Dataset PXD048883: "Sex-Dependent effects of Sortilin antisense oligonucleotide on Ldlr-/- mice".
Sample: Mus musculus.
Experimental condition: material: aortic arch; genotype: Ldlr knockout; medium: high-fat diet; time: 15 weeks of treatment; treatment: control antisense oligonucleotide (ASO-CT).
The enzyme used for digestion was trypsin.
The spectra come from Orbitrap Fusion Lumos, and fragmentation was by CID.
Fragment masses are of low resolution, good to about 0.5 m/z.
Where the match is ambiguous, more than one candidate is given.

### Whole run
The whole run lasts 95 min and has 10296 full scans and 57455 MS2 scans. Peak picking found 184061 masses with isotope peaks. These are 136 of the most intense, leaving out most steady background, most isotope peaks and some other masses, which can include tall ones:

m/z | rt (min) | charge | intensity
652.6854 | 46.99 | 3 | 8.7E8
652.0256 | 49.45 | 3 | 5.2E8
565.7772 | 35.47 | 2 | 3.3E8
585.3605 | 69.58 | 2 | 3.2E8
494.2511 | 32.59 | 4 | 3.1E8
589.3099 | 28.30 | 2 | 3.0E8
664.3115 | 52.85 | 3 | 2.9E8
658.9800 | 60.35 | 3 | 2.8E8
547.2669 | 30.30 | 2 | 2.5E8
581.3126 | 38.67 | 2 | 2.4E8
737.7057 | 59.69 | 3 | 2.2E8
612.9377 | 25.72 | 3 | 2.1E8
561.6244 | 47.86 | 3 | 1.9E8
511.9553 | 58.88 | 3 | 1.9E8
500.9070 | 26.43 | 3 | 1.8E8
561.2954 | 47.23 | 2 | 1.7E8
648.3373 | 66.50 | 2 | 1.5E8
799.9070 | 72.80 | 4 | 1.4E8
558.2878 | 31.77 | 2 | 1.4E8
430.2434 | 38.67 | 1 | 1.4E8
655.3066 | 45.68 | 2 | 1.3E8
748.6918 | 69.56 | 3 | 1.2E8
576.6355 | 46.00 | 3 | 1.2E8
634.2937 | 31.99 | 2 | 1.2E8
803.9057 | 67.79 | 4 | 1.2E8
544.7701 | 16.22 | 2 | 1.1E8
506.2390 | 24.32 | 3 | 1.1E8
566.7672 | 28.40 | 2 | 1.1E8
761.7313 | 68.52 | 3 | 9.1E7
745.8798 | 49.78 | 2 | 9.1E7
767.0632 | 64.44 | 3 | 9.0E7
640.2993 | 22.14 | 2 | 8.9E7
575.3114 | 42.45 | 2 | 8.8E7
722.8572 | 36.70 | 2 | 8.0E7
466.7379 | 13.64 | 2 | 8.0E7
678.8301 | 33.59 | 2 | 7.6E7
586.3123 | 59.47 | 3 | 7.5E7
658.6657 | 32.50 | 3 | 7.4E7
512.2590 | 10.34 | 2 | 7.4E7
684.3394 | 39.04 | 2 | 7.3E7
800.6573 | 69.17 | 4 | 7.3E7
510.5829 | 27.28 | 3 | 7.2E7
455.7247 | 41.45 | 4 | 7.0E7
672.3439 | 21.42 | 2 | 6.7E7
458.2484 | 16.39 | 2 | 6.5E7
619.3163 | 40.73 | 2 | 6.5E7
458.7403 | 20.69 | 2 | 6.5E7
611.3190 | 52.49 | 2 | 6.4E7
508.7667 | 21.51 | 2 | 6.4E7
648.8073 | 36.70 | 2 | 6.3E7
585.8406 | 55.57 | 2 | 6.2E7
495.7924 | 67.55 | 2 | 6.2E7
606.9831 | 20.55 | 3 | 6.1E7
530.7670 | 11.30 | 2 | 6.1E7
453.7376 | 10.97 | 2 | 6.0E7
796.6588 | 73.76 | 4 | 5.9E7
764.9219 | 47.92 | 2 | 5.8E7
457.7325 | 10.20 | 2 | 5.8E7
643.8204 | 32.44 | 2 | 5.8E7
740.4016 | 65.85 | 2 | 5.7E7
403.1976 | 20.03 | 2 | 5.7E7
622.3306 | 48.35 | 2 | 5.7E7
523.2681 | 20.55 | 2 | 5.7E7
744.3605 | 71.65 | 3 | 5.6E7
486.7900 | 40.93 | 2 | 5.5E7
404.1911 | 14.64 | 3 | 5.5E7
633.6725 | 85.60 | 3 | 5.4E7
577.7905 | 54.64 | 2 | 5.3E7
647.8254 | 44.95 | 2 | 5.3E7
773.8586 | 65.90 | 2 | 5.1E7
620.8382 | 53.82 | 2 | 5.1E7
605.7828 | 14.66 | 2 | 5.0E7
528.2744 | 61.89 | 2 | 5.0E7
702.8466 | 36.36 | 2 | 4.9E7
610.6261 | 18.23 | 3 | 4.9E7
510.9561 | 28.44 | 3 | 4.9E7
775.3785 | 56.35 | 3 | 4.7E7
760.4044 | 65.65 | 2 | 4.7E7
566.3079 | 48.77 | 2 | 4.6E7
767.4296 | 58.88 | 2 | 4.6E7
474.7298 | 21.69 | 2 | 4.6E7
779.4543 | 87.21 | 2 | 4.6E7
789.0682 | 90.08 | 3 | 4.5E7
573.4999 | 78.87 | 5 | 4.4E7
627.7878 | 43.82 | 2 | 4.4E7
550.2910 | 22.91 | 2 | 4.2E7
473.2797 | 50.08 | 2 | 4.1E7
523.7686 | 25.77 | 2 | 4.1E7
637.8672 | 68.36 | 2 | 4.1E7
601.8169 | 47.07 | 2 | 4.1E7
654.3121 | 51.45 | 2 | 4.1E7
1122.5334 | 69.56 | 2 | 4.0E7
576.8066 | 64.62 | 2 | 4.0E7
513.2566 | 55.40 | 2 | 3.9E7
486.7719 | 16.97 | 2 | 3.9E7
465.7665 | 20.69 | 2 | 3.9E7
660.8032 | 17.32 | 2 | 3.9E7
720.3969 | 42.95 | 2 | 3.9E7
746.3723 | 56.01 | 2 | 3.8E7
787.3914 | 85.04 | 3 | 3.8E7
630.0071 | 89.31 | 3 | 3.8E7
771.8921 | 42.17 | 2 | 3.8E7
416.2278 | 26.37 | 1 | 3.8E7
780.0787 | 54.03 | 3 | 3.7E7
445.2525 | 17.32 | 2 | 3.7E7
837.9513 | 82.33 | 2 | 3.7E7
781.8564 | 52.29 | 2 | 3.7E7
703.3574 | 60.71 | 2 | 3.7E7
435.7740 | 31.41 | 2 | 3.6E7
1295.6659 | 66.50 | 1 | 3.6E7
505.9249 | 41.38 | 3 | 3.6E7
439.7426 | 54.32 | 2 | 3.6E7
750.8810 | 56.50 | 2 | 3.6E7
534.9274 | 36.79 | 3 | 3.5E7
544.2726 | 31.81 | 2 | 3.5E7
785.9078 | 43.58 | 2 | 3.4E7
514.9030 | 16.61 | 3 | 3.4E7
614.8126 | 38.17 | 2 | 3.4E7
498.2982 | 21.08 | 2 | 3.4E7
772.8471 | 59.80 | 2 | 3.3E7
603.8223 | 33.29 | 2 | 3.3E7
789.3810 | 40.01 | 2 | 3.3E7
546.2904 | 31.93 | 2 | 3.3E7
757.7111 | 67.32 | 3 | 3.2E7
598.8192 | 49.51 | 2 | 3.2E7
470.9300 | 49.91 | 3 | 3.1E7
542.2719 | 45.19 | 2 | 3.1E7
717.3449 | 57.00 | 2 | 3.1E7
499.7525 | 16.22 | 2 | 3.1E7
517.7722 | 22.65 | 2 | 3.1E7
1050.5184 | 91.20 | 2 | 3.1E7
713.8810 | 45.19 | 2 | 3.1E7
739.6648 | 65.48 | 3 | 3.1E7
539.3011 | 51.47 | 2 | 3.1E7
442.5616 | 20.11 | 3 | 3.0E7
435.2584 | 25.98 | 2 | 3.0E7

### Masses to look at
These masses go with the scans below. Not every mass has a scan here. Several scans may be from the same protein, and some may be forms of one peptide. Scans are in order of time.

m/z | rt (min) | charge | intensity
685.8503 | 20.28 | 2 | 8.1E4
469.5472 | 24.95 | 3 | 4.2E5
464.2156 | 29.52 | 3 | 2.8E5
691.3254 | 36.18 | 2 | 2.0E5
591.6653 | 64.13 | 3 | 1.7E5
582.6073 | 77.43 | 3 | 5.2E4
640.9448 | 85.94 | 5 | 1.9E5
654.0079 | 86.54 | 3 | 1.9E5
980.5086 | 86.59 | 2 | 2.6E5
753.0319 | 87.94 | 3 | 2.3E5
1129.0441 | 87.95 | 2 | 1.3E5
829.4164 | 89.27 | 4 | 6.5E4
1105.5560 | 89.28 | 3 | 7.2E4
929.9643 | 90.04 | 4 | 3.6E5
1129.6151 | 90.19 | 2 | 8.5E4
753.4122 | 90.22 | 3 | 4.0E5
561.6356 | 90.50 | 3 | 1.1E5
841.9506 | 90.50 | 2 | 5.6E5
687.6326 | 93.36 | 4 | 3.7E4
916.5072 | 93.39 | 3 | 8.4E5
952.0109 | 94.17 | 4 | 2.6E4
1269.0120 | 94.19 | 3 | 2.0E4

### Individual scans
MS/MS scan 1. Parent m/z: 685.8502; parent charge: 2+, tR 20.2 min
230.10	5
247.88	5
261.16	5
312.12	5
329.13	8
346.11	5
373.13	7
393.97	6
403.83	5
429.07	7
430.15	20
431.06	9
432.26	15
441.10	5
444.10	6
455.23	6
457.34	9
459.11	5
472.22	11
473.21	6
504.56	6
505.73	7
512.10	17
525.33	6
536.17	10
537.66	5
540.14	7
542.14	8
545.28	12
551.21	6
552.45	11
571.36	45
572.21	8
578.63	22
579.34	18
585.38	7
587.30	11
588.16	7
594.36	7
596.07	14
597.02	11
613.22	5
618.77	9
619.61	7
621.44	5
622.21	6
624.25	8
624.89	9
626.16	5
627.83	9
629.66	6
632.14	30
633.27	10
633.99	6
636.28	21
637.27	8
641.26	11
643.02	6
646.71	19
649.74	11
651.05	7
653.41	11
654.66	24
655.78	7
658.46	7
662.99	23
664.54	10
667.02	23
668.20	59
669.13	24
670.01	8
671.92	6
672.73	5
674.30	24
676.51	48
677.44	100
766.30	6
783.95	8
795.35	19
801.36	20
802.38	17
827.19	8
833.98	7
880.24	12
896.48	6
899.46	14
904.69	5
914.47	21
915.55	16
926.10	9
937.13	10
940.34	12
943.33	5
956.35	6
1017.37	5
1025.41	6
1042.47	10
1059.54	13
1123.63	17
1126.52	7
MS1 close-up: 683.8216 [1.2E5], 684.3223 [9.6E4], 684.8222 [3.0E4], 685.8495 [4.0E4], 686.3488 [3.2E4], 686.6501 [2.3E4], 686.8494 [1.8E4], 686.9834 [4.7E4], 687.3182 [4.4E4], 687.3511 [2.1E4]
Best candidate: VNN[Deamidated]QLTLDSHTK [65%]; alternatively VN[Deamidated]NQLTLDSHTK [35%]
The fragments leave the site open.
From: Apolipoprotein B-100 (Apob, E9Q414)
Interpreted peaks for the leading candidate: y2-H2O at 230.10; b3-NH3 at 312.12; b3 at 329.13; y4-NH3 at 455.23; b4 at 457.34; y4 at 472.22; y10++ at 579.34; y5 at 587.30; y11++ at 636.28; b6-H2O at 653.41; prec-H2O++ at 676.51; y7 at 801.36; y8-H2O at 896.48; b8 at 899.46; y8 at 914.47; y9 at 1042.47; b10 at 1123.63

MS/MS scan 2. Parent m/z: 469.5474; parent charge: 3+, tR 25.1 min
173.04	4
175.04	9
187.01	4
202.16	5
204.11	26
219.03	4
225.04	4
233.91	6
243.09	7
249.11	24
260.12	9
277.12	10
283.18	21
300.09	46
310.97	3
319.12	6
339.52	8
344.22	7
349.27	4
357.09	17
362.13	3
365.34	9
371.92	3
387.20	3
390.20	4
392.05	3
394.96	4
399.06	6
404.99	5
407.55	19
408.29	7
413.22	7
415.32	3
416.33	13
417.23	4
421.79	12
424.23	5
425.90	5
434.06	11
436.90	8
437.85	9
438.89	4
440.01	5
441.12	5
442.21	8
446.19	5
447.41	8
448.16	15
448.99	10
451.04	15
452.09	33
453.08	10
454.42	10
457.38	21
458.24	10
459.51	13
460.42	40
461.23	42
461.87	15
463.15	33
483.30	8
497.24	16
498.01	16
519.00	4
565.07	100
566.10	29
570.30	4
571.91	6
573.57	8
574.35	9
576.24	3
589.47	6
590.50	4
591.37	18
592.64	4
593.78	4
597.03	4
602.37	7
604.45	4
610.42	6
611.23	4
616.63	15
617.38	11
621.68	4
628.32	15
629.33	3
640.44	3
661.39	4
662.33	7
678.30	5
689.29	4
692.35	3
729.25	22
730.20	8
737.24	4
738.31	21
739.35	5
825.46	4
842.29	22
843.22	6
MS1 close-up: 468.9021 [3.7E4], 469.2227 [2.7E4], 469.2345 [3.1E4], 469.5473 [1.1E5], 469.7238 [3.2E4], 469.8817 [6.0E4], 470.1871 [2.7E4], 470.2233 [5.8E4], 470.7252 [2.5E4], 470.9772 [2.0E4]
Best candidate: M[Oxidation]EHEGEIVFDGK [99%]
From: Apolipoprotein B-100 (Apob, E9Q414)
Interpreted peaks: y2 at 204.11; a2 at 249.11; b2 at 277.12; y5++ at 283.18; y3 at 319.12; b6++ at 365.34; b7++ at 421.79; y4-H2O at 448.16; y9++ at 497.24; y5 at 565.07; y6 at 678.30; b6 at 729.25; b6 iso1 at 730.20; b7 at 842.29; b7 iso1 at 843.22

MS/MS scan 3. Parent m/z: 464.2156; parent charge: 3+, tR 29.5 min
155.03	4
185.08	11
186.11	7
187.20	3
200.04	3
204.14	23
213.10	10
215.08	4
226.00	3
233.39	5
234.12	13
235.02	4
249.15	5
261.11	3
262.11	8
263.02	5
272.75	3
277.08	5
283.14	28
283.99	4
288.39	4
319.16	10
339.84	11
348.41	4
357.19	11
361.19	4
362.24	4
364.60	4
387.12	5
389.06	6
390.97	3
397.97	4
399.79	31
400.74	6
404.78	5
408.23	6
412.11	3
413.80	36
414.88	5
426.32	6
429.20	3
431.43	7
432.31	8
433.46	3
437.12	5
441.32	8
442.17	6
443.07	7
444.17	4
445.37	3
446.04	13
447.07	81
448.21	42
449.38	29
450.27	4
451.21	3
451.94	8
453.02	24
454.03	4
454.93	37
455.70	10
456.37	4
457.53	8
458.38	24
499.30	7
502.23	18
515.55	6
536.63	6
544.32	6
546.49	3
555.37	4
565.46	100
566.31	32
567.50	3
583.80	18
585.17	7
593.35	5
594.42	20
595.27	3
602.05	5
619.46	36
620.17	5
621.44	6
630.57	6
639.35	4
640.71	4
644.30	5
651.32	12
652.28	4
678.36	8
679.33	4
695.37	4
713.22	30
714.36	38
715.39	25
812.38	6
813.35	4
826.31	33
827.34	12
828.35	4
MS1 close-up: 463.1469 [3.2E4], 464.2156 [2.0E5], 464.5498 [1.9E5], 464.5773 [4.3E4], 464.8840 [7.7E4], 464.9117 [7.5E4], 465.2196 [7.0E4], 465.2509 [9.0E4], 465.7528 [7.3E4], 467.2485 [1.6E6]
Relative to scan 2, this peptide measures about 16.00 Da lighter. Shared peaks include that scan's y2, y3, y5++ and y6. Moved by the same mass, divided by the ion's charge: that scan's b2 to 261.11, b6 to 713.22, b6++ to 357.19, b7 to 826.31, b7++ to 413.80.
Best candidate: MEHEGEIVFDGK [99%]
From: Apolipoprotein B-100 (Apob, E9Q414)
Interpreted peaks: y2 at 204.14; b2 at 261.11; y5++ at 283.14; y3 at 319.16; y6++ at 339.84; b6++ at 357.19; b7++ at 413.80; prec-H2O+++ at 458.38; y5 or y10++ at 565.46; b10++ at 594.42; y6 at 678.36; y6 iso1 at 679.33; b6 at 713.22; b7 at 826.31; b7 iso1 at 827.34

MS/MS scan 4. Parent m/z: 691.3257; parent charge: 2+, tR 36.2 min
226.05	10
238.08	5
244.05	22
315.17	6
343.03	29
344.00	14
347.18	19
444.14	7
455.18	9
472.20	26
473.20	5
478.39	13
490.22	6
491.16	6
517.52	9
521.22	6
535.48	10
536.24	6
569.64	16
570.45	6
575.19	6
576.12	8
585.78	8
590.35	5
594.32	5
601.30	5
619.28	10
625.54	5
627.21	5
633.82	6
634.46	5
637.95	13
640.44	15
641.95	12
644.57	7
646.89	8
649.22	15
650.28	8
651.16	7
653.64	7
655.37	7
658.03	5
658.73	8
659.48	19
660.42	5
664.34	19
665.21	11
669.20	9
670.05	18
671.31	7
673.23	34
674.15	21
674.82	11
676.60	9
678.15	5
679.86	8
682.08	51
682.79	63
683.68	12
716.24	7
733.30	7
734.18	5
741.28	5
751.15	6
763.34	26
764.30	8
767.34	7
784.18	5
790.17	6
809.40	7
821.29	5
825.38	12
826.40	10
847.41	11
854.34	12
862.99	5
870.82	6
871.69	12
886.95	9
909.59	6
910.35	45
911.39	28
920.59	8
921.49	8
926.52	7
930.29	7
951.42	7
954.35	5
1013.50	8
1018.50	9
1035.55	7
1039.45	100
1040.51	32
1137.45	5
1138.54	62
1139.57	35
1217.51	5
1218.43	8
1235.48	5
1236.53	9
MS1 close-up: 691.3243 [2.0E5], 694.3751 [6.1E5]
Best candidate: NEVEFNNGMTVK [99%]
From: Apolipoprotein B-100 (Apob, E9Q414)
Interpreted peaks: b2-H2O at 226.05; b2 at 244.05; a3 at 315.17; b3 at 343.03; y3 at 347.18; a4 at 444.14; b4-NH3 at 455.18; b4 at 472.20; b4 iso1 at 473.20; b5-H2O at 601.30; b5 at 619.28; y6 at 649.22; y6 iso1 at 650.28; prec-H2O++ at 682.08; b6-NH3 at 716.24; b6 at 733.30; y7 at 763.34; y7 iso1 at 764.30; b7 at 847.41; y8 at 910.35; y8 iso1 at 911.39; y9 at 1039.45; y9 iso1 at 1040.51; y10 at 1138.54; y10 iso1 at 1139.57; b11-H2O at 1217.51; b11-NH3 at 1218.43; b11 at 1235.48

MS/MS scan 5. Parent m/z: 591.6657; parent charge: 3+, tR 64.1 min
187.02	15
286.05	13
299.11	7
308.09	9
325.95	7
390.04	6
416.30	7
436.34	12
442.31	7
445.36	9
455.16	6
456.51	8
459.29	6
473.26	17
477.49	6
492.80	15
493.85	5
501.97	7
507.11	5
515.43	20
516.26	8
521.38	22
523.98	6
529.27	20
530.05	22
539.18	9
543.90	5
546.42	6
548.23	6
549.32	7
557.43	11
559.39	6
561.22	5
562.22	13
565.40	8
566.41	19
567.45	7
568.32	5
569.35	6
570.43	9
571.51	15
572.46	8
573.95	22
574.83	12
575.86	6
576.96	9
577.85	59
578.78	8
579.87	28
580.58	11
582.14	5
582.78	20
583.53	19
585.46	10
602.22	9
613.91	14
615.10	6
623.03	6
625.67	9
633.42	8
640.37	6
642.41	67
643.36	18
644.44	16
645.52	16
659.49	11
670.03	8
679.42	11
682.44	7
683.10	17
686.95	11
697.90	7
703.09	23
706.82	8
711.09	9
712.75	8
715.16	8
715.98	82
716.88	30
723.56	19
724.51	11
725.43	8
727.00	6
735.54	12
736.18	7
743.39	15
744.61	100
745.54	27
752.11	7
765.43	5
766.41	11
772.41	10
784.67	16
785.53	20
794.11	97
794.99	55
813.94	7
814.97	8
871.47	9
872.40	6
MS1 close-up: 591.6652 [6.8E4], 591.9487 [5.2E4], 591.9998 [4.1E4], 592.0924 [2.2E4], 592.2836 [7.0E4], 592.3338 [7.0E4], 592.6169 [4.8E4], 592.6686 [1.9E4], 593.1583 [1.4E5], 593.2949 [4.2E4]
Best candidate: DAVDKPQEFTIIAVVK [99%]
From: Apolipoprotein B-100 (Apob, E9Q414)
Interpreted peaks: b2 at 187.02; b3 at 286.05; y4 at 416.30; b8++ at 442.31; y5 or b5 at 529.27; b10++ at 566.41; y6 at 642.41; y6 iso1 at 643.36; b12++ at 679.42; y12++ at 686.95; y7 at 743.39; y13++ at 744.61; y14++ at 794.11; b15++ at 813.94

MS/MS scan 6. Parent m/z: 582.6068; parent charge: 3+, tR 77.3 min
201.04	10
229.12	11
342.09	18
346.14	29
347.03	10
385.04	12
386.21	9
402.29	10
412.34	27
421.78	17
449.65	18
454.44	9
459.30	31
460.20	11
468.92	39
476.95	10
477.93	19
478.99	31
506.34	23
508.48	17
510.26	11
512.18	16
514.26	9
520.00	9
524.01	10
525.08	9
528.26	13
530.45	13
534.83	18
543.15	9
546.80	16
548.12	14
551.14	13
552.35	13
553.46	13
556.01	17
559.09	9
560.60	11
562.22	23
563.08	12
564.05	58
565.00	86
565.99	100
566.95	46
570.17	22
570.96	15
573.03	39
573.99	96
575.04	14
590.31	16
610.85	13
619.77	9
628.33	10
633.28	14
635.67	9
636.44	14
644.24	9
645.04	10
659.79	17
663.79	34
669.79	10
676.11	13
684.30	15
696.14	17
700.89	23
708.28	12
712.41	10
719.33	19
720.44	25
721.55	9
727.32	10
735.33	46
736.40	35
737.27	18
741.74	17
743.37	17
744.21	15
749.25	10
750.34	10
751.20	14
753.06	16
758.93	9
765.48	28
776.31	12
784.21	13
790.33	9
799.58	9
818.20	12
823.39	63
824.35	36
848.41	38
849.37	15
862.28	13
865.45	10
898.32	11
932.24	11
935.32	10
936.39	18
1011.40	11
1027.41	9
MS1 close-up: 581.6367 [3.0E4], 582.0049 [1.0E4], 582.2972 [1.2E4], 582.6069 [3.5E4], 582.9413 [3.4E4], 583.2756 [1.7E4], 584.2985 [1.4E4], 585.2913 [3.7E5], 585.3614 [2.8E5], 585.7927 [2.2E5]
Best candidate: DTYQNLYEEMLAQK [99%]
From: Apolipoprotein B-100 (Apob, E9Q414)
Interpreted peaks: y3 at 346.14; b7++ at 449.65; y4 at 459.30; y4 iso1 at 460.20; y8++ at 506.34; b8++ at 514.26; y5 at 590.31; y10++ at 619.77; b10++ at 644.24; b11++ at 700.89; y6 at 719.33; b6 at 735.33; y12++ at 765.48; y7 at 848.41; y7 iso1 at 849.37; b7 at 898.32; y8 at 1011.40; b8 at 1027.41

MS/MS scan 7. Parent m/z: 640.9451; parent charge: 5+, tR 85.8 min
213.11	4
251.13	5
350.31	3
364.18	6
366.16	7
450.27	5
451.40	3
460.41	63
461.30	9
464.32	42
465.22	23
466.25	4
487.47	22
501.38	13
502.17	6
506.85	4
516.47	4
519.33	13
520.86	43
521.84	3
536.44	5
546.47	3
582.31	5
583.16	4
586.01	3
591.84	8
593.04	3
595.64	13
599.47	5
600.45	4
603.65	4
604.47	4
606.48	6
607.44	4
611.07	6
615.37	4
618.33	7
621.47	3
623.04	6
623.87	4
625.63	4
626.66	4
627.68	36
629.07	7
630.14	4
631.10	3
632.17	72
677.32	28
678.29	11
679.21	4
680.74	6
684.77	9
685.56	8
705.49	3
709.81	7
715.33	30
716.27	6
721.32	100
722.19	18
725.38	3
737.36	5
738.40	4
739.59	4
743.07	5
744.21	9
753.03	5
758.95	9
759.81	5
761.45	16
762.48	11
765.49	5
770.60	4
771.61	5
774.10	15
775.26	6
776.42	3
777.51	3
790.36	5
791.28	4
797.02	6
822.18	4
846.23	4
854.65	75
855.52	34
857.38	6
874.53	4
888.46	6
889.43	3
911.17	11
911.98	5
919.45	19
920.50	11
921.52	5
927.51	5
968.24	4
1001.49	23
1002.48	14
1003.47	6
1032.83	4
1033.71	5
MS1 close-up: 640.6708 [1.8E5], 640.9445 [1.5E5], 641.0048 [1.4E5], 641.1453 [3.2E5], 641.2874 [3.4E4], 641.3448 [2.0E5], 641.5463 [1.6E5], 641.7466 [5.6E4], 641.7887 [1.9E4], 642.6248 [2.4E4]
Best candidate: DLHVPDLHIPEFQLPHLSHTIEIPAFGK [99%]
From: Apolipoprotein B-100 (Apob, E9Q414)
Interpreted peaks: b3 at 366.16; b8++ at 464.32; y5-H2O at 501.38; y5 at 519.33; b9++ at 520.86; y6 at 632.17; b6 at 677.32; b6 iso1 at 678.29; y19+++ at 721.32; y20+++ at 758.95; y7 at 761.45; y14++ at 774.10; b7 at 790.36; y8 at 874.53; b8 at 927.51; b17++ at 1001.49

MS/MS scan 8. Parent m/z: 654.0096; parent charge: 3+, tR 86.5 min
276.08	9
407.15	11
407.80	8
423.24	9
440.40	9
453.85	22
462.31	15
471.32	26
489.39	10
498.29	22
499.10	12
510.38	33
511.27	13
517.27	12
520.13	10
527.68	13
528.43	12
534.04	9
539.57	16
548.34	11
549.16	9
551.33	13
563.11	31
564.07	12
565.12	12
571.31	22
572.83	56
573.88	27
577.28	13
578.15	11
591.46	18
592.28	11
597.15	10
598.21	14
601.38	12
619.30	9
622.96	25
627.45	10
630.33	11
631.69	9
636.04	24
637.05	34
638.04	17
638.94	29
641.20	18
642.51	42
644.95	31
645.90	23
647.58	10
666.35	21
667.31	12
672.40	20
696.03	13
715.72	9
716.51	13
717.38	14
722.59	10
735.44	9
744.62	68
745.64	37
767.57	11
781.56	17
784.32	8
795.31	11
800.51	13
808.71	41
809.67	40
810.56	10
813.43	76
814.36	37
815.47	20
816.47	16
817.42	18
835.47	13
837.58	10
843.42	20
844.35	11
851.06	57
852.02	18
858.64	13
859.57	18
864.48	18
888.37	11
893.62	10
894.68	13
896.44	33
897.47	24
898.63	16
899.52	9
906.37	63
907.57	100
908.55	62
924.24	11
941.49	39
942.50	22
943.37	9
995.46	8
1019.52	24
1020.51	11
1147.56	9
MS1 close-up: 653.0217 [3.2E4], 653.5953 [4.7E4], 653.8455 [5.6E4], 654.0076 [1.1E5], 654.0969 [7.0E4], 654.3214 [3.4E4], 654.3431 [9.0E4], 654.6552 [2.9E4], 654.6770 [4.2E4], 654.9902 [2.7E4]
Best candidate: LSQLETYAIQFDQYIK [99%]
From: Apolipoprotein B-100 (Apob, E9Q414)
Interpreted peaks: y3 at 423.24; b8++ at 453.85; b9++ at 510.38; y4 at 551.33; y9++ at 563.11; b5 at 571.31; y10++ at 644.95; y5 at 666.35; b6 at 672.40; y6 at 813.43; y6 iso1 at 814.36; b7-H2O at 817.42; b7 at 835.47; b14++ at 851.06; b8 at 906.37; b15++ at 907.57; y15++ at 924.24; y7 at 941.49; y7 iso1 at 942.50; b9 at 1019.52; b9 iso1 at 1020.51; b10 at 1147.56

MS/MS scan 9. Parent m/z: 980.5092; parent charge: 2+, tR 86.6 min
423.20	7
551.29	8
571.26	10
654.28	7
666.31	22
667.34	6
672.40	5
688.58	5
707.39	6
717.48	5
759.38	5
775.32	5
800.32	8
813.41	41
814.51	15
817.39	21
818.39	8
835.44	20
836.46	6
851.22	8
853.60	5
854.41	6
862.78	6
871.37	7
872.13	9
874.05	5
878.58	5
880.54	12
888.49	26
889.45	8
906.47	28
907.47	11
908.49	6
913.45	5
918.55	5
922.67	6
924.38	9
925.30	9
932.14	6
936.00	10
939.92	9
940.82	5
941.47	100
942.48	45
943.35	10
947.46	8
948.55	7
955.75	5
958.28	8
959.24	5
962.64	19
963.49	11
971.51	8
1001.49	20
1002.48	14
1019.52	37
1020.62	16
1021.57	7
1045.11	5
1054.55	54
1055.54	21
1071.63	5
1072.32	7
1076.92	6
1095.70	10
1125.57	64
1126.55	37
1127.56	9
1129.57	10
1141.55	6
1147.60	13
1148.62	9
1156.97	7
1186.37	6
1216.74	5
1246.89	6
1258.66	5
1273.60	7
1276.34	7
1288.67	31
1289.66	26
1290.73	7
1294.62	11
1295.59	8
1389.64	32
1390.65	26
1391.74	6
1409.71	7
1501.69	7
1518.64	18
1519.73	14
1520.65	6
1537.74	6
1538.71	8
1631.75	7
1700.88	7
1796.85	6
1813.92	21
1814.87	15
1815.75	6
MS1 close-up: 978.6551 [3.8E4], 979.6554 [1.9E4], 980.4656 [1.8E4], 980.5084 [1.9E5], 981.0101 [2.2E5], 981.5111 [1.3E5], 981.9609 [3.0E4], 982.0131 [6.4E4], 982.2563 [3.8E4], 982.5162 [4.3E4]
The same neutral mass as scan 8, in a different charge state and at about the same time. The peaks in common include that scan's b8, b9, b10, y3, y4, y5, y6 and y7.
Best candidate: LSQLETYAIQFDQYIK [99%]
From: Apolipoprotein B-100 (Apob, E9Q414)
Interpreted peaks: y3 at 423.20; y4 at 551.29; b5 at 571.26; b6-H2O at 654.28; y5 at 666.31; y5 iso1 at 667.34; b6 at 672.40; y6 at 813.41; y6 iso1 at 814.51; b7-H2O at 817.39; b7 at 835.44; b7 iso1 at 836.46; y14++ at 880.54; b8-H2O at 888.49; b8 at 906.47; b8 iso1 at 907.47; y7-NH3 or y15++ at 924.38; y7 at 941.47; y7 iso1 at 942.48; prec-H2O++ at 971.51; b9-H2O at 1001.49; b9 at 1019.52; b9 iso1 at 1020.62; y8 at 1054.55; y8 iso1 at 1055.54; y9 at 1125.57; y9 iso1 at 1126.55; b10-H2O at 1129.57; b10 at 1147.60; b10 iso1 at 1148.62; y10 at 1288.67; y10 iso1 at 1289.66; b11 at 1294.62; b11 iso1 at 1295.59; y11 at 1389.64; y11 iso1 at 1390.65; b12 at 1409.71; y12-NH3 at 1501.69; y12 at 1518.64; b13 at 1537.74; y13 at 1631.75; b14 at 1700.88; b15-NH3 at 1796.85; b15 at 1813.92; b15 iso1 at 1814.87

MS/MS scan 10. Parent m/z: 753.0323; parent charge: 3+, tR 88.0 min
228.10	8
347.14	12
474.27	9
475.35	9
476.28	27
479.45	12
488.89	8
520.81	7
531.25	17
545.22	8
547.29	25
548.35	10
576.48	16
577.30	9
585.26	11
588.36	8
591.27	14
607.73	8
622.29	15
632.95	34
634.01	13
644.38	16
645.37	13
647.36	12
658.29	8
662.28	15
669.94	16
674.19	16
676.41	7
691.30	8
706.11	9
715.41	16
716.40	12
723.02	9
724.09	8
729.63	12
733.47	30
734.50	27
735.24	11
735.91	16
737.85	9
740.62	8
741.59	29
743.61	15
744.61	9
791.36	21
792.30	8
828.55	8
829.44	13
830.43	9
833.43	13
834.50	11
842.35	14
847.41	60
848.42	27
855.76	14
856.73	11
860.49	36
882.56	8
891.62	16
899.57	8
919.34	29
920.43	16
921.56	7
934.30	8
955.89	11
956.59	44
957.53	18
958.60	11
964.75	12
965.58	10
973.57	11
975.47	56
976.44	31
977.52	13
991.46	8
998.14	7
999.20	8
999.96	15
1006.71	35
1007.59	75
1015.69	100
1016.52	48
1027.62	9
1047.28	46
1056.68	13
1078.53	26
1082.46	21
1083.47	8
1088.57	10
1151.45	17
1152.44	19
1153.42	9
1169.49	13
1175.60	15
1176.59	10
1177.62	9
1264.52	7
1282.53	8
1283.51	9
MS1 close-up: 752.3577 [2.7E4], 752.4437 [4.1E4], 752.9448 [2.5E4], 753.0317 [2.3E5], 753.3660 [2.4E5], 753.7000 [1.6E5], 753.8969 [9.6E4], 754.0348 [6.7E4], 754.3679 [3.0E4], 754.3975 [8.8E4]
Best candidate: NITDFAEQYSIQNWAESIK [99%]
From: Apolipoprotein B-100 (Apob, E9Q414)
Interpreted peaks: b2 at 228.10; y3 at 347.14; y4 at 476.28; y5 at 547.29; y5 iso1 at 548.35; b10++ at 585.26; y10++ at 588.36; b5 at 591.27; b11-H2O++ at 632.95; b6 at 662.28; y11++ at 669.94; b12++ at 706.11; y6-H2O at 715.41; y6 at 733.47; b7 at 791.36; b7 iso1 at 792.30; y7-H2O at 829.44; y7 at 847.41; y7 iso1 at 848.42; b15-H2O++ at 882.56; b15++ at 891.62; b8 at 919.34; b8 iso1 at 920.43; b16++ or y16-H2O++ at 955.89; y8 at 975.47; y8 iso1 at 976.44; y17++ at 1015.69; b18-H2O++ at 1047.28; b9 at 1082.46; b9 iso1 at 1083.47; y9 at 1088.57; b10-H2O at 1151.45; b10 at 1169.49; y10 at 1175.60; y10 iso1 at 1176.59; b11-H2O at 1264.52; b11 at 1282.53

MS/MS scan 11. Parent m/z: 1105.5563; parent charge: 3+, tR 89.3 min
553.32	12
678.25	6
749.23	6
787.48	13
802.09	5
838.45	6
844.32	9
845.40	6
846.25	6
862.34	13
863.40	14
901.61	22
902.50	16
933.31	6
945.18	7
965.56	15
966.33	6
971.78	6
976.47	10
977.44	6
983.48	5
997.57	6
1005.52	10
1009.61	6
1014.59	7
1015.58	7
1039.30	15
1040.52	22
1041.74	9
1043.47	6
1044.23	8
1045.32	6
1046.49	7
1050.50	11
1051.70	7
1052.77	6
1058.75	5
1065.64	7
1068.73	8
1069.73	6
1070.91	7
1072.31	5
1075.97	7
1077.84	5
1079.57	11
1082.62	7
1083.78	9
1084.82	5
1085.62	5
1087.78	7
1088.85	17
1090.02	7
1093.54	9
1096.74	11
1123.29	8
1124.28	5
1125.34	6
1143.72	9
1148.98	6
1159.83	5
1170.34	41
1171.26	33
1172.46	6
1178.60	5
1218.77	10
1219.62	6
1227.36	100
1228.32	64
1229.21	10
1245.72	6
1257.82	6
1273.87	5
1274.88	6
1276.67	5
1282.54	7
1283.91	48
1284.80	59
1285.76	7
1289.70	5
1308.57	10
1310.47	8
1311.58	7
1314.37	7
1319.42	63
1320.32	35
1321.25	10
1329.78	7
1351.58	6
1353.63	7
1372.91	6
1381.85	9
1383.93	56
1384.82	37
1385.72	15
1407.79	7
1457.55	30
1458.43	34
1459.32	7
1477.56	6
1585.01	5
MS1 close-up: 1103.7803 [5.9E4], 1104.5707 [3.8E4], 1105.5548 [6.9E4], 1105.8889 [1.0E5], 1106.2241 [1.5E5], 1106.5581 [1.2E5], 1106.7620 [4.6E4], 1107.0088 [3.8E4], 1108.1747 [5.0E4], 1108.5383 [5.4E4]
Best candidate: GESQFEALNFDFQAQAQFLELNPHPPVLK [99%]
From: Apolipoprotein B-100 (Apob, E9Q414)
Interpreted peaks: y5 at 553.32; b6 at 678.25; b7 at 749.23; y7 at 787.48; y14++ at 802.09; b8-H2O at 844.32; b8 at 862.34; y8 or y16++ at 901.61; y17++ at 965.56; b9 at 976.47; b9 iso1 at 977.44; y9-NH3 at 997.57; y9 at 1014.59; y18++ at 1039.30; y19++ at 1096.74; y10 at 1143.72; y20++ at 1170.34; y21++ at 1227.36; y22++ at 1283.91; y23++ at 1319.42; b24++ at 1381.85; y24++ at 1383.93; y25++ at 1457.55

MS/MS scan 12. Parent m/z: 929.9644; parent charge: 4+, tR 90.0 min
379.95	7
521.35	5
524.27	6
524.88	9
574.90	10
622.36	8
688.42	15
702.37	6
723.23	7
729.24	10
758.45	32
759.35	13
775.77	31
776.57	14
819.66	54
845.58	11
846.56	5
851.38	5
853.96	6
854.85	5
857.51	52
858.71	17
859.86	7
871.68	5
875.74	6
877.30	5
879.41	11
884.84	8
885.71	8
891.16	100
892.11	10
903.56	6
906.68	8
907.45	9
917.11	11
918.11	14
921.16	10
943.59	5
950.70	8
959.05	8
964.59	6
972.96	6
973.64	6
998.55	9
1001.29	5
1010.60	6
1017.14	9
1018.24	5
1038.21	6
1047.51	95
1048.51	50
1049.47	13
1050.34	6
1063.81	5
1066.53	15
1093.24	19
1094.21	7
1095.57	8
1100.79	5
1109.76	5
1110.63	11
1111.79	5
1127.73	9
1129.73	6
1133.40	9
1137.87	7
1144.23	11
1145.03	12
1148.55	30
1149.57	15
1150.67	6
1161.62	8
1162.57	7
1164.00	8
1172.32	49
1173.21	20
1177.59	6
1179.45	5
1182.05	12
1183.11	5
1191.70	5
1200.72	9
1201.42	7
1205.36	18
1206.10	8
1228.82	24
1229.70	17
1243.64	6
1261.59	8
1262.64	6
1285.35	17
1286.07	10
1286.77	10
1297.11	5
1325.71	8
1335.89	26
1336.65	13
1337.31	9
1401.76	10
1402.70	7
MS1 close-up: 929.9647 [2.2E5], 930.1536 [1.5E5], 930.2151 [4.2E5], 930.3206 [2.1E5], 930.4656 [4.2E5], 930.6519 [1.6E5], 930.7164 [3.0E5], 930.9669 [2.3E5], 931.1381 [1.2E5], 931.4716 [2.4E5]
Best candidate: GSTSHSLPYESSISTALEHTVSALLTPAEQTSTWK [90%]
From: Apolipoprotein B-100 (Apob, E9Q414)
Interpreted peaks: y4 at 521.35; y10++ at 574.90; y5 at 622.36; b21+++ at 729.24; b22+++ at 758.45; b24+++ at 819.66; b25+++ at 857.51; y7 at 879.41; b26+++ at 891.16; y9 at 1047.51; y9 iso1 at 1048.51; b31+++ at 1066.53; b21++ at 1093.24; b22-H2O++ at 1127.73; y10 at 1148.55; y10 iso1 at 1149.57; b23++ at 1172.32; b24++ at 1228.82; y11-H2O at 1243.64; y11 at 1261.59; y11 iso1 at 1262.64; b25++ at 1285.35; y24++ at 1286.07; b26++ at 1335.89

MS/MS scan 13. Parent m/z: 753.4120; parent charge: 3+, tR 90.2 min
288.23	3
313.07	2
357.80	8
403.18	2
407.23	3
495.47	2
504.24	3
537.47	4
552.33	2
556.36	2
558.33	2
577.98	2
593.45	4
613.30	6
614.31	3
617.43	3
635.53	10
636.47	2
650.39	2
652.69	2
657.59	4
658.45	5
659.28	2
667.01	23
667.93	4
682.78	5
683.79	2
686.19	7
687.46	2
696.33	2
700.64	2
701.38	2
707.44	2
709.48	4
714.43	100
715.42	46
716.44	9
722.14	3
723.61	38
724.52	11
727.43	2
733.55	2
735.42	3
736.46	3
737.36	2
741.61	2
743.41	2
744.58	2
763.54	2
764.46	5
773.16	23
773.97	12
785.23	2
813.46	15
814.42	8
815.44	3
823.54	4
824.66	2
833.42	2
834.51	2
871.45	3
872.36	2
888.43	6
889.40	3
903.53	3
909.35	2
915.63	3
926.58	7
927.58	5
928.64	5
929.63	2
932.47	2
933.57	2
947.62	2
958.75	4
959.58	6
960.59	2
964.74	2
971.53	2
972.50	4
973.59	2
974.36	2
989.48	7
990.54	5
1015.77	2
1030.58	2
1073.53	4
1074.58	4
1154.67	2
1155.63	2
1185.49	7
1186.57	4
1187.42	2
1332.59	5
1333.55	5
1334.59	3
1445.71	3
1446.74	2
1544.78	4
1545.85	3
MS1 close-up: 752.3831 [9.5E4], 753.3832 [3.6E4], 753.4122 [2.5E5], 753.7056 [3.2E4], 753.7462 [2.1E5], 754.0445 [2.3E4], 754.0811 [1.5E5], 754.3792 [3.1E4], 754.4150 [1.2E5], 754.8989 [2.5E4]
Best candidate: ALQEGNFQTPVFIVPLTDLR [99%]
From: Apolipoprotein B-100 (Apob, E9Q414)
Interpreted peaks: y2 at 288.23; y6++ at 357.80; y7++ at 407.23; y4 at 504.24; b11++ at 593.45; b6 at 613.30; b6 iso1 at 614.31; y5 at 617.43; y11++ at 635.53; b12++ at 667.01; y6 at 714.43; y6 iso1 at 715.42; b13++ at 723.61; b14++ at 773.16; y7 at 813.46; y14++ at 823.54; b8 at 888.43; b8 iso1 at 889.40; y8 at 926.58; y8 iso1 at 927.58; b9-NH3 at 972.50; b9 at 989.48; b9 iso1 at 990.54; b12 at 1332.59; b12 iso1 at 1333.55; b13 at 1445.71; b13 iso1 at 1446.74; b14 at 1544.78; b14 iso1 at 1545.85

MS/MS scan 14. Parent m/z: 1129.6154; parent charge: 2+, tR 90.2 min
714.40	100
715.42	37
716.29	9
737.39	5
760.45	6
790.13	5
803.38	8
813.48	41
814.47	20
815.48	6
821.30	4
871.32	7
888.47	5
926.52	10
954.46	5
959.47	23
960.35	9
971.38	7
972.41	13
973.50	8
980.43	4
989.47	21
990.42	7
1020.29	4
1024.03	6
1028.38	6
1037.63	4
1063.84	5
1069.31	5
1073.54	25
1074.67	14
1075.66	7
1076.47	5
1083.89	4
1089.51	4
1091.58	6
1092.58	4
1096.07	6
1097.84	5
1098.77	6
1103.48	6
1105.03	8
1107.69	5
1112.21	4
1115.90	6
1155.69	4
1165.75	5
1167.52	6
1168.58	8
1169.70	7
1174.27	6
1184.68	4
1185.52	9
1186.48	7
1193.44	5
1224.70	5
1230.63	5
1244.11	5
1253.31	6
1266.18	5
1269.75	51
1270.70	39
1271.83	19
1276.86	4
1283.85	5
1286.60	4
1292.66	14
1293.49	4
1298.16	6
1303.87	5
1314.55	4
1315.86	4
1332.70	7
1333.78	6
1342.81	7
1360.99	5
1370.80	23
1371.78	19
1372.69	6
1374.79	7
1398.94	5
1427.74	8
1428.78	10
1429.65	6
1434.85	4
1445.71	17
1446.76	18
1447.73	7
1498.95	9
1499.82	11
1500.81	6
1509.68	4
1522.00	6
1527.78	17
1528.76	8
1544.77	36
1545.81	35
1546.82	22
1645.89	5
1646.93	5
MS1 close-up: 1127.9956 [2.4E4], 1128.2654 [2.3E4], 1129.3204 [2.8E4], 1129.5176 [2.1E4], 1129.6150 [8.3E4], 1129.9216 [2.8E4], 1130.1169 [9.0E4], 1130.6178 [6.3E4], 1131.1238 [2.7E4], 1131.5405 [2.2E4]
Same neutral mass as scan 13, in a different charge state and at about the same time. The peaks in common include that scan's b8, b9, b12, b13, b14, y6, y7 and y8.
Best candidate: ALQEGNFQTPVFIVPLTDLR [99%]
From: Apolipoprotein B-100 (Apob, E9Q414)
Interpreted peaks: y6 at 714.40; y6 iso1 at 715.42; b7 at 760.45; y7 at 813.48; y7 iso1 at 814.47; b8-NH3 at 871.32; b8 at 888.47; y8 at 926.52; b9-H2O at 971.38; b9-NH3 at 972.41; b9-NH3 iso1 at 973.50; b9 at 989.47; b9 iso1 at 990.42; y9 at 1073.54; y9 iso1 at 1074.67; y10-NH3 at 1155.69; b11-H2O at 1167.52; b11-NH3 at 1168.58; b11-NH3 iso1 at 1169.70; b11 at 1185.52; b11 iso1 at 1186.48; y11 at 1269.75; y11 iso1 at 1270.70; b12-H2O at 1314.55; b12 at 1332.70; b12 iso1 at 1333.78; y12 at 1370.80; y12 iso1 at 1371.78; b13-H2O at 1427.74; b13-NH3 at 1428.78; b13-NH3 iso1 at 1429.65; b13 at 1445.71; b13 iso1 at 1446.76; y13 at 1498.95; b14-NH3 at 1527.78; b14-NH3 iso1 at 1528.76; b14 at 1544.77; b14 iso1 at 1545.81; y14 at 1645.89; y14 iso1 at 1646.93

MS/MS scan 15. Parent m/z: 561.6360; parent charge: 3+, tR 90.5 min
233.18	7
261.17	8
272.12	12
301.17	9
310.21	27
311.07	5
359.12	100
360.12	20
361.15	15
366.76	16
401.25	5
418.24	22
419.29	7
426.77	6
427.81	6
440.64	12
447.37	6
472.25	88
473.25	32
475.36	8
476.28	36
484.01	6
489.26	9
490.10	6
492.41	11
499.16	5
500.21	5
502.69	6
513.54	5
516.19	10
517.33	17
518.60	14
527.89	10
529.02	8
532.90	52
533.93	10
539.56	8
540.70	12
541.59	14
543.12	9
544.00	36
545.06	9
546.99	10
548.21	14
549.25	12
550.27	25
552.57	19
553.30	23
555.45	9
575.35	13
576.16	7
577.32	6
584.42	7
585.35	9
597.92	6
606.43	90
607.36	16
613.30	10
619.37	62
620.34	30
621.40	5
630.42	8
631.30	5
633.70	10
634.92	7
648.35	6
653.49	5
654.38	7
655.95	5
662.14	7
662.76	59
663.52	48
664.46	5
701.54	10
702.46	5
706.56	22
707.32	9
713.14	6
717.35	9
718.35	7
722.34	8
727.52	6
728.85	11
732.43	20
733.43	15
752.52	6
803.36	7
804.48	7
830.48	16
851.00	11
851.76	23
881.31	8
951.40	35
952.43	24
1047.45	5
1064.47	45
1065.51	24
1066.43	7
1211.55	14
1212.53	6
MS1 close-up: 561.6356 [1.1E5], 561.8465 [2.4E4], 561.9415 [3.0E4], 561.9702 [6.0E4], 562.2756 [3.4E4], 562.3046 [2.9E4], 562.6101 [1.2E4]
Best candidate: IDFLNNYALFLSPR [99%]
From: Apolipoprotein B-100 (Apob, E9Q414)
Interpreted peaks: y2 at 272.12; y5++ at 310.21; y3 at 359.12; y3 iso1 at 360.12; y6++ at 366.76; b7++ at 440.64; y4 at 472.25; y4 iso1 at 473.25; b8++ at 476.28; b4 at 489.26; b9++ at 532.90; y9++ at 540.70; b5-H2O at 585.35; b10++ at 606.43; y5 at 619.37; y5 iso1 at 620.34; b11++ at 662.76; b12++ at 706.56; b6 at 717.35; y6 at 732.43; y7 at 803.36; b8 at 951.40; b8 iso1 at 952.43; b9-NH3 at 1047.45; b9 at 1064.47; b9 iso1 at 1065.51; b10 at 1211.55; b10 iso1 at 1212.53

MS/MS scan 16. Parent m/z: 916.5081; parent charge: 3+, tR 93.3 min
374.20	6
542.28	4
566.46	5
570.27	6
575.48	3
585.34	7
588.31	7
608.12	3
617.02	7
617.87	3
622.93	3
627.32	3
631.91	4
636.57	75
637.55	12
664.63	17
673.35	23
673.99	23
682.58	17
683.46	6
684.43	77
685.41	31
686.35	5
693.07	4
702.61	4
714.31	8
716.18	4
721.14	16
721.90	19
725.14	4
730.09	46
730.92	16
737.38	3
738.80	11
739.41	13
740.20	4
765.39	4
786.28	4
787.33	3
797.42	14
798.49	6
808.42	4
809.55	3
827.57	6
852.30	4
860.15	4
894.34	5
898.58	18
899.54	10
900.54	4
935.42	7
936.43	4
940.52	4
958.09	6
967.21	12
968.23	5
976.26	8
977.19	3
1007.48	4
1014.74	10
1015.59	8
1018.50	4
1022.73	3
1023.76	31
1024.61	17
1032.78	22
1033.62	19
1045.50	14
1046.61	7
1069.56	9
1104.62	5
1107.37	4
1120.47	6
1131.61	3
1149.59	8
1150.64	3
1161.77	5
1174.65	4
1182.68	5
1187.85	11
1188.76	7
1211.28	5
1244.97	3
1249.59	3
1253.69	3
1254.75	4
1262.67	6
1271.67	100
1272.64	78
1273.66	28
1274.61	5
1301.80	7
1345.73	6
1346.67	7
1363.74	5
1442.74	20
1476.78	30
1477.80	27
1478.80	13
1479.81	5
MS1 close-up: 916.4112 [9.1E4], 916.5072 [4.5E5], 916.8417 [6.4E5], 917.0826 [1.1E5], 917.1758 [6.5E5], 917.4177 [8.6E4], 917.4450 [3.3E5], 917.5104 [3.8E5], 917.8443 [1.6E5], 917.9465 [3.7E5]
Best candidate: LTLPDFHVPEITIPEFTIPNVNLK [99%]
From: Apolipoprotein B-100 (Apob, E9Q414)
Interpreted peaks: y3 at 374.20; y5-NH3 at 570.27; y11++ at 636.57; b12-H2O++ at 673.35; b12++ at 682.58; y6 at 684.43; y6 iso1 at 685.41; y12++ at 693.07; b13-H2O++ at 730.09; b13++ at 738.80; y7 at 797.42; y7 iso1 at 798.49; y8 at 898.58; y8 iso1 at 899.54; b17-H2O++ at 967.21; b17++ at 976.26; b18-H2O++ at 1023.76; b18++ at 1032.78; y9 at 1045.50; y9 iso1 at 1046.61; y19++ at 1104.62; b10-H2O at 1131.61; b10 at 1149.59; b10 iso1 at 1150.64; y10 at 1174.65; b21++ at 1187.85; y11-H2O at 1253.69; b11 at 1262.67; y11 at 1271.67; y11 iso1 at 1272.64; b12-H2O at 1345.73; b12 at 1363.74; b13 at 1476.78; b13 iso1 at 1477.80

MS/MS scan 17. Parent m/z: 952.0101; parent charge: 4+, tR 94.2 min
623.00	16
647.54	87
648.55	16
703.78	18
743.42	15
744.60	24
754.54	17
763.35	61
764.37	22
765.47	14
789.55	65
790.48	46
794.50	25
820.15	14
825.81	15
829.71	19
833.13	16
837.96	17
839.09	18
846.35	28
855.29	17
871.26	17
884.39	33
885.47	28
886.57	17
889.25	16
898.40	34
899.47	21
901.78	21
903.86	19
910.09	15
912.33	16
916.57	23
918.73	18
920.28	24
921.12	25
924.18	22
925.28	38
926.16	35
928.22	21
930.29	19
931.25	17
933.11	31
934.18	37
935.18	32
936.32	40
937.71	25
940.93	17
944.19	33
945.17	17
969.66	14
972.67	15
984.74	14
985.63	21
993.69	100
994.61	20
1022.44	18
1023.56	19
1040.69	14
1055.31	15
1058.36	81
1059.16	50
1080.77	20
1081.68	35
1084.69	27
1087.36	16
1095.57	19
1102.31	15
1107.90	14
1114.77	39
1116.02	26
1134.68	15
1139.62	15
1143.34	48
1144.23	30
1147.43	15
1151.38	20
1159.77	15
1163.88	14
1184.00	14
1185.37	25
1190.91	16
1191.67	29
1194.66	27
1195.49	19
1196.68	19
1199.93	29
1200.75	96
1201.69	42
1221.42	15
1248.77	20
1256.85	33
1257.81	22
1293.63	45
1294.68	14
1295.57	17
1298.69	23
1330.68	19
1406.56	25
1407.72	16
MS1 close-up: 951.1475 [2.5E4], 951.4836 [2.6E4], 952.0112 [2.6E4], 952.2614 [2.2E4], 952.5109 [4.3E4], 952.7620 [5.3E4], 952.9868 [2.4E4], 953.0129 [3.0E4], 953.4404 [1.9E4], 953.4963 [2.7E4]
Best candidate: LPFFYSEPVNVLNGLEVNDAVDKPQEFTIIAVVK [90%]
From: Apolipoprotein B-100 (Apob, E9Q414)
Interpreted peaks: y7 at 743.42; b7 at 884.39; y17++ at 944.19; y18++ at 993.69; y19++ at 1058.36; y20++ at 1114.77; y21++ at 1143.34; b21++ at 1159.77; b10 at 1194.66; b10 iso1 at 1195.49; y23++ at 1256.85; b11 at 1293.63; b11 iso1 at 1294.68

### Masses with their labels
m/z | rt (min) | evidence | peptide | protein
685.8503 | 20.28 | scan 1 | VNN[Deamidated]QLTLDSHTK (site uncertain) | Apob
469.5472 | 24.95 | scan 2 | M[Oxidation]EHEGEIVFDGK | Apob
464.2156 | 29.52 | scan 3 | MEHEGEIVFDGK | Apob
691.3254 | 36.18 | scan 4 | NEVEFNNGMTVK | Apob
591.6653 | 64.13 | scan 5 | DAVDKPQEFTIIAVVK | Apob
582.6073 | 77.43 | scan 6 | DTYQNLYEEMLAQK | Apob
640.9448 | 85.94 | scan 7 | DLHVPDLHIPEFQLPHLSHTIEIPAFGK | Apob
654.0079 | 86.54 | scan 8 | LSQLETYAIQFDQYIK | Apob
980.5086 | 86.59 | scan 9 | LSQLETYAIQFDQYIK | Apob
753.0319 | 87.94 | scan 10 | NITDFAEQYSIQNWAESIK | Apob
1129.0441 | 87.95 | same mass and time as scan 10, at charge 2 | NITDFAEQYSIQNWAESIK | Apob
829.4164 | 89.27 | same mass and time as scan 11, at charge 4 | GESQFEALNFDFQAQAQFLELNPHPPVLK | Apob
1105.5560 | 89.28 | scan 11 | GESQFEALNFDFQAQAQFLELNPHPPVLK | Apob
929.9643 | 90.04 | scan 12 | GSTSHSLPYESSISTALEHTVSALLTPAEQTSTWK | Apob
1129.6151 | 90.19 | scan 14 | ALQEGNFQTPVFIVPLTDLR | Apob
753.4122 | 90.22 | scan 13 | ALQEGNFQTPVFIVPLTDLR | Apob
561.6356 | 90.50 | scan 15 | IDFLNNYALFLSPR | Apob
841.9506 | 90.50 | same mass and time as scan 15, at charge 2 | IDFLNNYALFLSPR | Apob
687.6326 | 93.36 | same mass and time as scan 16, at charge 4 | LTLPDFHVPEITIPEFTIPNVNLK | Apob
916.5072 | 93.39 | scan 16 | LTLPDFHVPEITIPEFTIPNVNLK | Apob
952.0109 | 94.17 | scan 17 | LPFFYSEPVNVLNGLEVNDAVDKPQEFTIIAVVK | Apob
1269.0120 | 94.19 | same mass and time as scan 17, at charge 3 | LPFFYSEPVNVLNGLEVNDAVDKPQEFTIIAVVK | Apob

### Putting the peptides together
- Scans 1, 2, 3, 4, 5, 6, 7, 8, 9, 10, 11, 12, 13, 14, 15, 16 and 17: 14 peptides of Apolipoprotein B-100 (Apob, E9Q414). These scans cover residues 1949-1983, 2025-2058, 2170-2185, 2554-2572, 2600-2619, 2700-2751, 2791-2819, 2831-2842, 2859-2882, 3062-3075 and 4090-4103 of its 4505 residues.